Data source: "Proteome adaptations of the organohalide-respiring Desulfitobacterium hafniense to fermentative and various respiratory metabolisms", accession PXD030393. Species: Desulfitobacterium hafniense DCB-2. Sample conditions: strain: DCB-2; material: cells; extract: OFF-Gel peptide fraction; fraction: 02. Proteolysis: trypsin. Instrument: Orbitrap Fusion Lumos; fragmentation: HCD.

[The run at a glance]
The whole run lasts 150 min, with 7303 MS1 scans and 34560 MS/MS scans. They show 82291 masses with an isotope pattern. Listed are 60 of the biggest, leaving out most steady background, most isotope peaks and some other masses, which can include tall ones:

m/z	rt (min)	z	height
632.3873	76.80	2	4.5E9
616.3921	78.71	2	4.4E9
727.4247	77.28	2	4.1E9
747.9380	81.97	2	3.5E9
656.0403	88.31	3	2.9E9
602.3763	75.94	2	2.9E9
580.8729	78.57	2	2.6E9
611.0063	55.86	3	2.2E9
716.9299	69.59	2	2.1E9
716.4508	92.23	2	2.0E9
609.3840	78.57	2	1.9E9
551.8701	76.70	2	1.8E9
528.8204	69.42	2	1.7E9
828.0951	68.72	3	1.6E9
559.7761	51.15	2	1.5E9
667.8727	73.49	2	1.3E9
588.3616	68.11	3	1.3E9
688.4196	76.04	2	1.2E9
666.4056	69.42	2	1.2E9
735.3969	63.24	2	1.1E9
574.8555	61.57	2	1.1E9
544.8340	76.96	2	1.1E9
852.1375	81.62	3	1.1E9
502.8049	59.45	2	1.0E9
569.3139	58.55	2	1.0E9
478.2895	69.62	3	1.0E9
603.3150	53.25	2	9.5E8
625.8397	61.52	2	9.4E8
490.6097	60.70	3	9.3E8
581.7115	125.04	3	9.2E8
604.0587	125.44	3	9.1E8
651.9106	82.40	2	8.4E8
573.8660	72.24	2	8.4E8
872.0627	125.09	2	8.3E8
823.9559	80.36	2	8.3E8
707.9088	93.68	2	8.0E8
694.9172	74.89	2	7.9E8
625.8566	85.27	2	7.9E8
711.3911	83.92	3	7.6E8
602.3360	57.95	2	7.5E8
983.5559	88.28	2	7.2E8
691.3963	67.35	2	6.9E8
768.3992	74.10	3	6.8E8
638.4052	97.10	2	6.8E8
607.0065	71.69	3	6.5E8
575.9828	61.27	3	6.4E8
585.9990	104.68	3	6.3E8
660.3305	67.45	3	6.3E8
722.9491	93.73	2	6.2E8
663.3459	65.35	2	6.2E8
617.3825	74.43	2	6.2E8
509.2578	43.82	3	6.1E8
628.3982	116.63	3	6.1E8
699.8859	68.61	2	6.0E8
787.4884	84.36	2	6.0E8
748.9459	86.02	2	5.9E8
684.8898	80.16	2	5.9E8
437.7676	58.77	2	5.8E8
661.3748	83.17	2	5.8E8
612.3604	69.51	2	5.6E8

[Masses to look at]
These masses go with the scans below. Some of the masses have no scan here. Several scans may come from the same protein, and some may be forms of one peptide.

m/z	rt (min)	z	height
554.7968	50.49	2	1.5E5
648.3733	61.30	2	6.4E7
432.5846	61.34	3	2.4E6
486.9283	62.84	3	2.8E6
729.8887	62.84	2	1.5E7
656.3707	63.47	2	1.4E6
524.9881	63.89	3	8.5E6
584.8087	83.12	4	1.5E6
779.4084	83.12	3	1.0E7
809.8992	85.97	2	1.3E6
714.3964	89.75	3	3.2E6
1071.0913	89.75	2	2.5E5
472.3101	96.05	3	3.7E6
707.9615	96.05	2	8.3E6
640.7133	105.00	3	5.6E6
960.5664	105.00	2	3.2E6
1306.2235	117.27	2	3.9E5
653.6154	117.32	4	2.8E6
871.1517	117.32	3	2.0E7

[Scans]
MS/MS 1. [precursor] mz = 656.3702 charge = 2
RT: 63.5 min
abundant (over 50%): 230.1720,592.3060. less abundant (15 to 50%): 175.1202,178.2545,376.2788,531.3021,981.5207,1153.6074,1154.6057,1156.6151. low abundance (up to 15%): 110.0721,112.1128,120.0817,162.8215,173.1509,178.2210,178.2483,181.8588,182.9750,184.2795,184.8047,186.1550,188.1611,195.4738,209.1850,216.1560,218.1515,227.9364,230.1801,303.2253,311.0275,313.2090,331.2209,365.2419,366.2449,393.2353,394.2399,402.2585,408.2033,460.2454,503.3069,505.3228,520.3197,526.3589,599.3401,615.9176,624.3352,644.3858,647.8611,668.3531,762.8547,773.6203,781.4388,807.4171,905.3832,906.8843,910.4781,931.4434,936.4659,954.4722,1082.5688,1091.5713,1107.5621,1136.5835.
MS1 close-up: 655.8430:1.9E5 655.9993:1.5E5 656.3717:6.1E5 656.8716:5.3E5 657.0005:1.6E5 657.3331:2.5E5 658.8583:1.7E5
Suggested sequence: [TMT6plex]-TAEIM[Dioxidation]EK[TMT6plex]
Chance of being right: 90%
What each peak is: y1 376.2788 | y2 505.3228 | y3 668.3531 | y4 781.4388 | y5 910.4781 | y6 981.5207 | b1 331.2209 | b2 402.2585 | b3 531.3021 | b4 644.3858 | b5 807.4171 | b6 936.4659 | a1 303.2253 | a3 503.3069 | precursor-NH3++ 647.8611 | intact tag 230.1720

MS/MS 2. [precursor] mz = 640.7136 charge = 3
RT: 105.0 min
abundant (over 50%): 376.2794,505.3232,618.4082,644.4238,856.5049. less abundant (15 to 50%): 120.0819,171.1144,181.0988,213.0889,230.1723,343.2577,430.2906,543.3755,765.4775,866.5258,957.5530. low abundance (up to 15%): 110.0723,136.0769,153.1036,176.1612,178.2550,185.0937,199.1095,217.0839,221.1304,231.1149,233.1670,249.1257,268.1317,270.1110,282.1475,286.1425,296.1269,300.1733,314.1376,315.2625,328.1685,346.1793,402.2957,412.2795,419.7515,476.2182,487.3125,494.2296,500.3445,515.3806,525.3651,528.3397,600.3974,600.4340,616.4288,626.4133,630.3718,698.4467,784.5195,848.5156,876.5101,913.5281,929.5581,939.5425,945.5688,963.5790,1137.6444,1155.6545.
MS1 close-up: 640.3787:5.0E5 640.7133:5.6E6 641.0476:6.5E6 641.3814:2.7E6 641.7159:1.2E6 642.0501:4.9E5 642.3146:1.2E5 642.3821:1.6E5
Suggested sequence: [TMT6plex]-LSLTPDTPTFIEK[TMT6plex]
Chance of being right: 99%
What each peak is: y1 376.2794 | y2 505.3232 | y3 618.4082 | y4 765.4775 | y5 866.5258 | y6 963.5790 | b1 343.2577 | b2 430.2906 | b3 543.3755 | b4 644.4238 | b6 856.5049 | b7 957.5530 | b9 1155.6545 | y2-H2O 487.3125 | y3-H2O 600.3974 | y5-H2O 848.5156 | y6-H2O 945.5688 | b2-H2O 412.2795 | b3-H2O 525.3651 | b4-H2O 626.4133 | b7-H2O 939.5425 | b9-H2O 1137.6444 | a1 315.2625 | a2 402.2957 | a3 515.3806 | a4 616.4288 | a7 929.5581 | int TP-CO 171.1144 | int TP-H2O 181.0988 | int PD-CO 185.0937 | int TP 199.1095 | int PD 213.0889 | int DT 217.0839 | int TF-CO 221.1304 | int TF-H2O 231.1149 | int TF 249.1257 | int TPD-H2O 296.1269 | int TPD 314.1376 | int PTF-H2O 328.1685 | int PTF 346.1793 | immonium F 120.0819 | intact tag 230.1723

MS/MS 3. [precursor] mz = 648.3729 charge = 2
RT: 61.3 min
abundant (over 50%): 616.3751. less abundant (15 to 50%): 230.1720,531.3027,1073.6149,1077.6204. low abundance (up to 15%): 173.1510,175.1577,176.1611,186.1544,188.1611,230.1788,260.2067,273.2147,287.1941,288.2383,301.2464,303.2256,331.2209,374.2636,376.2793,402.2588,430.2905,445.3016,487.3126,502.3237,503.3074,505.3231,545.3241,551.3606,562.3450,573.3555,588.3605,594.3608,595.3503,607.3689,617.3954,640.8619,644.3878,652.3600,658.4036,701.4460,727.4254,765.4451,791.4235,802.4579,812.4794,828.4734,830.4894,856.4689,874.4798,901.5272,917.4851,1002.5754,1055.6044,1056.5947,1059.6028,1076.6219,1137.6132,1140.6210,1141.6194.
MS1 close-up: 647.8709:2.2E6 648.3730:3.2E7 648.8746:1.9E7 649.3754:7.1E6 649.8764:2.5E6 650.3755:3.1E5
Relative to scan 1, the neutral mass is about 15.99 Da lighter. Shared peaks include scan 1's b1, b2, b3, b4, y1 and y2. Moved by the same mass: scan 1's b5 to 791.4235, y3 to 652.3600, y4 to 765.4451.
Suggested sequence: [TMT6plex]-TAEIM[Oxidation]EK[TMT6plex]
Chance of being right: 99%
What each peak is: y1 376.2793 | y2 505.3231 | y3 652.3600 | y4 765.4451 | b1 331.2209 | b2 402.2588 | b3 531.3027 | b4 644.3878 | b5 791.4235 | y2-H2O 487.3126 | y3-CH4SO 588.3605 | y4-CH4SO 701.4460 | y5-CH4SO 830.4894 | y6-CH4SO 901.5272 | b5-CH4SO 727.4254 | b6-CH4SO 856.4689 | a1 303.2256 | a2 374.2636 | a3 503.3074 | precursor-CH4SO++ 616.3751 | intact tag 230.1720

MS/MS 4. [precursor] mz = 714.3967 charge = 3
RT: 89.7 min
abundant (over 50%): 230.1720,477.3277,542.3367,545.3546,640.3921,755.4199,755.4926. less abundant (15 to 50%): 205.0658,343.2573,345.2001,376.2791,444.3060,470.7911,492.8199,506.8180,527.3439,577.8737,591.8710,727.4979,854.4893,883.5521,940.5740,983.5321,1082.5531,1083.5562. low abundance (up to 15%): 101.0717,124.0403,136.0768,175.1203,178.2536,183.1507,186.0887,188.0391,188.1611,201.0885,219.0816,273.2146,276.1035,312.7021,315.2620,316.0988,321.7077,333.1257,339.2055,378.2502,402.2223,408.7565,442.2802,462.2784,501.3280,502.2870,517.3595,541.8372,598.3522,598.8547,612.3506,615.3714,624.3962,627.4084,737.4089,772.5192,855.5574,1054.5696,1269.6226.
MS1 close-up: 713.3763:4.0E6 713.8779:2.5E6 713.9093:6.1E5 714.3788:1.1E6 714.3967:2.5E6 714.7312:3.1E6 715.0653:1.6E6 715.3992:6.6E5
Suggested sequence: [TMT6plex]-LTTPLQGM[Oxidation]AEVDYTK[TMT6plex]
Chance of being right: 99%
What each peak is: y1 376.2791 | y2 477.3277 | y3 640.3921 | y4 755.4199 | y5 854.4893 | y6 983.5321 | y7 1054.5696 | b1 343.2573 | b2 444.3060 | b3 545.3546 | b5 755.4926 | b6 883.5521 | b7 940.5740 | y4-H2O 737.4089 | b3-H2O 527.3439 | b4-H2O 624.3962 | a1 315.2620 | a3 517.3595 | a5 727.4979 | a6 855.5574 | int QG 186.0887 | int AE 201.0885 | int GM[Oxidation] 205.0658 | int M[Oxidation]A 219.0816 | int GM[Oxidation]A 276.1035 | int QGM[Oxidation] 333.1257 | int PLQ 339.2055 | immonium Q 101.0717 | immonium Y 136.0768 | intact tag 230.1720

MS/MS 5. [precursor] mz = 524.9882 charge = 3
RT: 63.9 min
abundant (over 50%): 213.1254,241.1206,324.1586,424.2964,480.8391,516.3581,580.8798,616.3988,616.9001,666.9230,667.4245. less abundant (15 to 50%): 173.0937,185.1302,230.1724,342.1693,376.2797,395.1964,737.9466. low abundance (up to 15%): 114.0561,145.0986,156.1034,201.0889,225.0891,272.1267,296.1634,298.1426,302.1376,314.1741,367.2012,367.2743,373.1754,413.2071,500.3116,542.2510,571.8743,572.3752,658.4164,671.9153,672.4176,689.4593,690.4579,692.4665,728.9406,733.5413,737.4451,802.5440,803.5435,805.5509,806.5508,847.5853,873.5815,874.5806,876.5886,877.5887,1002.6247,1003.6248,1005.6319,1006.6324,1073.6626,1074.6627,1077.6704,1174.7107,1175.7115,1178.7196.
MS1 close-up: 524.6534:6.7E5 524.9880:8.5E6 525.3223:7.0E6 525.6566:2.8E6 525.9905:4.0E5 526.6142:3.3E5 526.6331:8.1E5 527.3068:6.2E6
Suggested sequence: not identified

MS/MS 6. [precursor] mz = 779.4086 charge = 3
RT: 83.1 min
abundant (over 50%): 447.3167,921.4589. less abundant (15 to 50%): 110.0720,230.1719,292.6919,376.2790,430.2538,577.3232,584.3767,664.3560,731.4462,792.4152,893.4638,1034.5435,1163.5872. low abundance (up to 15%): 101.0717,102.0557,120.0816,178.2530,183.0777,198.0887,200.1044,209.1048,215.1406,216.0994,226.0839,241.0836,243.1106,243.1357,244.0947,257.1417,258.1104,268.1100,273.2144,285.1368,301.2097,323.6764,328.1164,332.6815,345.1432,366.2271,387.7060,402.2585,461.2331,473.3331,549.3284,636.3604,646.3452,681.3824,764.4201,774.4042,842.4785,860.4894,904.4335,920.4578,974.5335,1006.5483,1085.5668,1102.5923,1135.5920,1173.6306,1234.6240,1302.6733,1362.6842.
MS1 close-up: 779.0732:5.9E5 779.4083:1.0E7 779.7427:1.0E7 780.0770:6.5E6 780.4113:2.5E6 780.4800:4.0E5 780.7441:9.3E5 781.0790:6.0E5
Suggested sequence: [TMT6plex]-AEFSQELEAQNEFHAK[TMT6plex]
Chance of being right: 99%
What each peak is: y1 376.2790 | y2 447.3167 | y3 584.3767 | y3++ 292.6919 | y4 731.4462 | y4++ 366.2271 | y5 860.4894 | y6 974.5335 | y7 1102.5923 | y8 1173.6306 | y9 1302.6733 | b1 301.2097 | b2 430.2538 | b3 577.3232 | b4 664.3560 | b5 792.4152 | b6 921.4589 | b7 1034.5435 | b8 1163.5872 | b9 1234.6240 | b10 1362.6842 | y5-H2O 842.4785 | y7-NH3 1085.5668 | b4-H2O 646.3452 | b5-H2O 774.4042 | b6-NH3 904.4335 | a1 273.2144 | a2 402.2585 | a3 549.3284 | a4 636.3604 | a5 764.4201 | a6 893.4638 | a7 1006.5483 | a8 1135.5920 | int SQ-H2O 198.0887 | int AQ 200.1044 | int HA 209.1048 | int EL-CO 215.1406 | int SQ 216.0994 | int NE-H2O 226.0839 | int QN 243.1106 | int EL 243.1357 | int NE 244.0947 | int FH-CO 257.1417 | int QE 258.1104 | int FH 285.1368 | int SQE 345.1432 | immonium Q 101.0717 | immonium E 102.0557 | immonium H 110.0720 | immonium F 120.0816 | intact tag 230.1719

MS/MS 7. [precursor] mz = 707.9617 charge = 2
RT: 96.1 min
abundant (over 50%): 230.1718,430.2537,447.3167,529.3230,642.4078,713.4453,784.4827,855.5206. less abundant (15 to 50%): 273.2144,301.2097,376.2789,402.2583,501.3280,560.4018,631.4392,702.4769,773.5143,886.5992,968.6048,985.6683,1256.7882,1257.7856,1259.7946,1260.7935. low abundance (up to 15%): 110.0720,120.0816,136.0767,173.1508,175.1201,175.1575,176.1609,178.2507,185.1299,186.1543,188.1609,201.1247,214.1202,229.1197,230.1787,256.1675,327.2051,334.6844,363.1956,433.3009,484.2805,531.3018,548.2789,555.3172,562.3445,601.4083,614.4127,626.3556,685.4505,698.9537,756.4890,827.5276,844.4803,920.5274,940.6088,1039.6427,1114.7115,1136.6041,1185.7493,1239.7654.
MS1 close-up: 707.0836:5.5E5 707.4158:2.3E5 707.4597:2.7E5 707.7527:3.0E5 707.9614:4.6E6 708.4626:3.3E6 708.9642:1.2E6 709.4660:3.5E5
Suggested sequence: [TMT6plex]-AEVLAAAIAK[TMT6plex]
Chance of being right: 99%
What each peak is: y1 376.2789 | y2 447.3167 | y3 560.4018 | y4 631.4392 | y5 702.4769 | y6 773.5143 | y7 886.5992 | y8 985.6683 | y9 1114.7115 | b1 301.2097 | b2 430.2537 | b3 529.3230 | b4 642.4078 | b5 713.4453 | b6 784.4827 | b7 855.5206 | b8 968.6048 | b9 1039.6427 | y4-NH3 614.4127 | y5-NH3 685.4505 | y6-NH3 756.4890 | a1 273.2144 | a2 402.2583 | a3 501.3280 | a7 827.5276 | a8 940.6088 | precursor-H2O++ 698.9537 | int LA 185.1299 | int EV-CO 201.1247 | int AAA 214.1202 | int EV 229.1197 | int LAA 256.1675 | int LAAA 327.2051 | intact tag 230.1718

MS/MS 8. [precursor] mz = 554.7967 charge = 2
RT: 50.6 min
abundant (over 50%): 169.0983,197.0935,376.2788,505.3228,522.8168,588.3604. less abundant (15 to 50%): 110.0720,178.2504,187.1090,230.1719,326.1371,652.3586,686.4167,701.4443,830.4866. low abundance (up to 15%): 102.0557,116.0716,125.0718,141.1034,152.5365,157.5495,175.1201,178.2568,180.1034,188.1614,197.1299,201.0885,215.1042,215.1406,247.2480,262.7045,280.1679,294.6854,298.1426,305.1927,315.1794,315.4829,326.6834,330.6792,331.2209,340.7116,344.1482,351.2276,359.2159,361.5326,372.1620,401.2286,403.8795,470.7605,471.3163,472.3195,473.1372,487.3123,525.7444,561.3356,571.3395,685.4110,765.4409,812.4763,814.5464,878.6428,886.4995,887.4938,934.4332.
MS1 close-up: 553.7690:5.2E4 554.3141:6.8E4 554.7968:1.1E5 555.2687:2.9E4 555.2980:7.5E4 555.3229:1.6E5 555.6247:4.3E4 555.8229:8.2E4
Against scan 3, this peptide measures about 187.15 Da lighter. Recurring here: that scan's y1, y2, y3 and y4. Moved by the same mass: scan 3's b2 to 215.1042, b3 to 344.1482.
Suggested sequence: [Acetyl]-TAEIM[Oxidation]EK[TMT6plex]
Chance of being right: 99%
What each peak is: y1 376.2788 | y2 505.3228 | y3 652.3586 | y4 765.4409 | b2 215.1042 | b3 344.1482 | y2-H2O 487.3123 | y3-CH4SO 588.3604 | y4-CH4SO 701.4443 | y5-CH4SO 830.4866 | b2-H2O 197.0935 | b3-H2O 326.1371 | a1 116.0716 | a2 187.1090 | immonium E 102.0557 | intact tag 230.1719

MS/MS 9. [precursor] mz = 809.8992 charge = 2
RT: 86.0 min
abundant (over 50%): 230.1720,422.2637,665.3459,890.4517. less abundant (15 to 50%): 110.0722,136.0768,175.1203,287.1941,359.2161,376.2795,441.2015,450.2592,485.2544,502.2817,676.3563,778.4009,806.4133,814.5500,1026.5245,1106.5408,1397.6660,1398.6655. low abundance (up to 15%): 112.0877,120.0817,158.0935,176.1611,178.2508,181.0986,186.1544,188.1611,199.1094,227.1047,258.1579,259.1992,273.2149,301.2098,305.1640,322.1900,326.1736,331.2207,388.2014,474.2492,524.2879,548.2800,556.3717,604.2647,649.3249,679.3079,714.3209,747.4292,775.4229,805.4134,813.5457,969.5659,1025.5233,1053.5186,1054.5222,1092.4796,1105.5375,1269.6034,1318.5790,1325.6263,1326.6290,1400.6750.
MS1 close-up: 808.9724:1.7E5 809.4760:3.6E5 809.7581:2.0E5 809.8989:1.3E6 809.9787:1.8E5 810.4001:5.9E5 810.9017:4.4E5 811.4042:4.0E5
Suggested sequence: [TMT6plex]-GYPEVDYPM[Oxidation]FR
Chance of being right: 98%
What each peak is: y1 175.1203 | y2 322.1900 | b1 287.1941 | b2 450.2592 | b4 676.3563 | b5 775.4229 | b6 890.4517 | b7 1053.5186 | y1-NH3 158.0935 | y2-NH3 305.1640 | y4-CH4SO 502.2817 | y5-CH4SO 665.3459 | y9-CH4SO 1105.5375 | a1 259.1992 | a2 422.2637 | a5 747.4292 | a7 1025.5233 | int PEV 326.1736 | int PEVD 441.2015 | int PEVDY 604.2647 | immonium R-NH3 112.0877 | immonium F 120.0817 | immonium Y 136.0768 | intact tag 230.1720 | b7 isotope 1054.5222

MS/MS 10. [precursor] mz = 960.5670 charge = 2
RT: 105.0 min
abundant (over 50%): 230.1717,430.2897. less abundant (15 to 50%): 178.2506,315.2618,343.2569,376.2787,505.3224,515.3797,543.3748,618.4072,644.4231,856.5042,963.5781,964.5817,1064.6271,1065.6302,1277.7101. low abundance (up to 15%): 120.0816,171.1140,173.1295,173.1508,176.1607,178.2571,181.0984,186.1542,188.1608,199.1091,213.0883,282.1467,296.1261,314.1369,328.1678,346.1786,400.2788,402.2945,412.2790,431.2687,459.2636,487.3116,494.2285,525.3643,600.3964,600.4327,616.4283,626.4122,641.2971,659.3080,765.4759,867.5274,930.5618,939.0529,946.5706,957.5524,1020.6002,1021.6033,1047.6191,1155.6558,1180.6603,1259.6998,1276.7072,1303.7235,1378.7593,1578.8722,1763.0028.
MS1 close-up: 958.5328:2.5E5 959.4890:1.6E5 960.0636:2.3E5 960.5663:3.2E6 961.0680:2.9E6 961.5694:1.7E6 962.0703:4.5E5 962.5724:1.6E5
Same neutral mass as scan 2, in a different charge state and at about the same time. The peaks in common include scan 2's b6, b7, b9, y1, y2, y3, y4 and y6.
Suggested sequence: [TMT6plex]-LSLTPDTPTFIEK[TMT6plex]
Chance of being right: 99%
What each peak is: y1 376.2787 | y2 505.3224 | y3 618.4072 | y4 765.4759 | y6 963.5781 | y7 1064.6271 | y9 1276.7072 | b1 343.2569 | b2 430.2897 | b3 543.3748 | b4 644.4231 | b6 856.5042 | b7 957.5524 | b9 1155.6558 | y2-H2O 487.3116 | y3-H2O 600.3964 | b2-H2O 412.2790 | b3-H2O 525.3643 | b4-H2O 626.4122 | a1 315.2618 | a2 402.2945 | a3 515.3797 | a4 616.4283 | int TP-CO 171.1140 | int TP-H2O 181.0984 | int TP 199.1091 | int PD 213.0883 | int TPD-H2O 296.1261 | int TPD 314.1369 | int PTF-H2O 328.1678 | int PTF 346.1786 | int PTFI 459.2636 | int PDTPTF 659.3080 | immonium F 120.0816 | intact tag 230.1717 | y6 isotope 964.5817 | y7 isotope 1065.6302

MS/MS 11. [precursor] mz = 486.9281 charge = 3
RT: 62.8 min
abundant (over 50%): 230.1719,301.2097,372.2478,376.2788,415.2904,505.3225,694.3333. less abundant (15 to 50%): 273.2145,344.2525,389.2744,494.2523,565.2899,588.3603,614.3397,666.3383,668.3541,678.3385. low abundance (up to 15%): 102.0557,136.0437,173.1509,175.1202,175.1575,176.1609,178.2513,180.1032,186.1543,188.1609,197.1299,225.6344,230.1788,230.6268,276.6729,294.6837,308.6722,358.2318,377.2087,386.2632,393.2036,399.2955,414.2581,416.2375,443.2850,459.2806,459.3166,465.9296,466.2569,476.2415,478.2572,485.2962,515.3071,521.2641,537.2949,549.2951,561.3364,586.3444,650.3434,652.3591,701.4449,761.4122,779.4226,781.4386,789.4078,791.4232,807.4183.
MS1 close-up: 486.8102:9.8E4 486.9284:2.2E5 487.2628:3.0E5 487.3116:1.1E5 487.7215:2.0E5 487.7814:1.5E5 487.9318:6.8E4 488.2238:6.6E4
Relative to scan 3, the neutral mass is about 163.03 Da heavier. Recurring here: that scan's y1, y2 and y3. Shifted by that mass: that scan's b1 to 494.2523 (b2 here), b2 to 565.2899 (b3 here), b3 to 694.3333 (b4 here), b4 to 807.4183 (b5 here).
Suggested sequence: [TMT6plex]-M[Dioxidation]TAEIM[Oxidation]EK[TMT6plex]
Chance of being right: 90%
What each peak is: y1 376.2788 | y2 505.3225 | y3 652.3591 | b1 393.2036 | b2 494.2523 | b3 565.2899 | b4 694.3333 | b5 807.4183 | y3-CH4SO 588.3603 | y4-CH4SO 701.4449 | b2-H2O 476.2415 | b5-H2O 789.4078 | a2 466.2569 | a3 537.2949 | a4 666.3383 | a5 779.4226 | immonium E 102.0557 | intact tag 230.1719

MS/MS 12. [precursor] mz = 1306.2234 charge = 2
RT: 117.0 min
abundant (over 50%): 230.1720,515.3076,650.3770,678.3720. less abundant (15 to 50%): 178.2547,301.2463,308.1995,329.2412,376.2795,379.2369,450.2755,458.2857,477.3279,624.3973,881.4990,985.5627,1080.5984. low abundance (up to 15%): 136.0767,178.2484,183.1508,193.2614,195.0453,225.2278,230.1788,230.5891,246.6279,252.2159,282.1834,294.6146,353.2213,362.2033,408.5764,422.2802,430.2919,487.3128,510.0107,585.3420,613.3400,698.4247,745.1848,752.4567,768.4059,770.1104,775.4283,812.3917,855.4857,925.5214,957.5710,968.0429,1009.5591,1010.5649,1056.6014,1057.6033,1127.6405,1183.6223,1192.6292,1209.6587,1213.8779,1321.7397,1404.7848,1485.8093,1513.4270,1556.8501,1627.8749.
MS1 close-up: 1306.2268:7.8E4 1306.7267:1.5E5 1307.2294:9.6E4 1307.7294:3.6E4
Suggested sequence: [TMT6plex]-VEGYPPIAAYLQAQEQFTK[TMT6plex]
Chance of being right: 99%
What each peak is: y1 376.2795 | y2 477.3279 | y3 624.3973 | y4 752.4567 | y5 881.4990 | y6 1009.5591 | y7 1080.5984 | y9 1321.7397 | b1 329.2412 | b2 458.2857 | b3 515.3076 | b4 678.3720 | b5 775.4283 | b7 985.5627 | b8 1056.6014 | b9 1127.6405 | a1 301.2463 | a2 430.2919 | a3 487.3128 | a4 650.3770 | a7 957.5710 | int PIA 282.1834 | int PPI 308.1995 | int PIAA 353.2213 | int PPIA 379.2369 | int PPIAA 450.2755 | int PPIAAY 613.3400 | immonium Y 136.0767 | intact tag 230.1720 | y6 isotope 1010.5649

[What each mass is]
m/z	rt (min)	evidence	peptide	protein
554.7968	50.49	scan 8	[Acetyl]-TAEIM[Oxidation]EK[TMT6plex]	DSY1594
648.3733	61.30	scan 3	[TMT6plex]-TAEIM[Oxidation]EK[TMT6plex]	DSY1594
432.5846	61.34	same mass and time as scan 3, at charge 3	[TMT6plex]-TAEIM[Oxidation]EK[TMT6plex]	DSY1594
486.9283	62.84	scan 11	[TMT6plex]-M[Dioxidation]TAEIM[Oxidation]EK[TMT6plex]	DSY1594
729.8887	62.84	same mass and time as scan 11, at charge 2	[TMT6plex]-M[Dioxidation]TAEIM[Oxidation]EK[TMT6plex]	DSY1594
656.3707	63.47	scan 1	[TMT6plex]-TAEIM[Dioxidation]EK[TMT6plex]	DSY1594
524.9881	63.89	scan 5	unlabelled	-
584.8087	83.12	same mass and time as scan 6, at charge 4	[TMT6plex]-AEFSQELEAQNEFHAK[TMT6plex]	Uncharacterized protein (B8FRX7)
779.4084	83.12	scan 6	[TMT6plex]-AEFSQELEAQNEFHAK[TMT6plex]	Uncharacterized protein (B8FRX7)
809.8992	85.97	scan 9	[TMT6plex]-GYPEVDYPM[Oxidation]FR	Uncharacterized protein (B8FRX7)
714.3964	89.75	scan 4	[TMT6plex]-LTTPLQGM[Oxidation]AEVDYTK[TMT6plex]	Uncharacterized protein (B8FRX7)
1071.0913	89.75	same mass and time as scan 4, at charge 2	[TMT6plex]-LTTPLQGM[Oxidation]AEVDYTK[TMT6plex]	Uncharacterized protein (B8FRX7)
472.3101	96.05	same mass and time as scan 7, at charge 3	[TMT6plex]-AEVLAAAIAK[TMT6plex]	DSY1594
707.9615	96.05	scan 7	[TMT6plex]-AEVLAAAIAK[TMT6plex]	DSY1594
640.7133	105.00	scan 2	[TMT6plex]-LSLTPDTPTFIEK[TMT6plex]	Uncharacterized protein (B8FRX7)
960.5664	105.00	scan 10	[TMT6plex]-LSLTPDTPTFIEK[TMT6plex]	Uncharacterized protein (B8FRX7)
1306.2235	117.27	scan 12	[TMT6plex]-VEGYPPIAAYLQAQEQFTK[TMT6plex]	DSY1594
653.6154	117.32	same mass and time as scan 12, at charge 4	[TMT6plex]-VEGYPPIAAYLQAQEQFTK[TMT6plex]	DSY1594
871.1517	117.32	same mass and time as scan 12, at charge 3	[TMT6plex]-VEGYPPIAAYLQAQEQFTK[TMT6plex]	DSY1594

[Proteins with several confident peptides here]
- Scans 1, 3, 7, 8, 11 and 12: 4 peptides of UPF0342 protein DSY1594 (DSY1594, Q24X59). These scans cover residues 1-18 and 77-95 of its 131 residues.
- Scans 2, 4, 6, 9 and 10: 4 peptides of Uncharacterized protein (Dhaf_2078, B8FRX7). These scans cover residues 117-131, 247-270 and 317-332 of its 341 residues.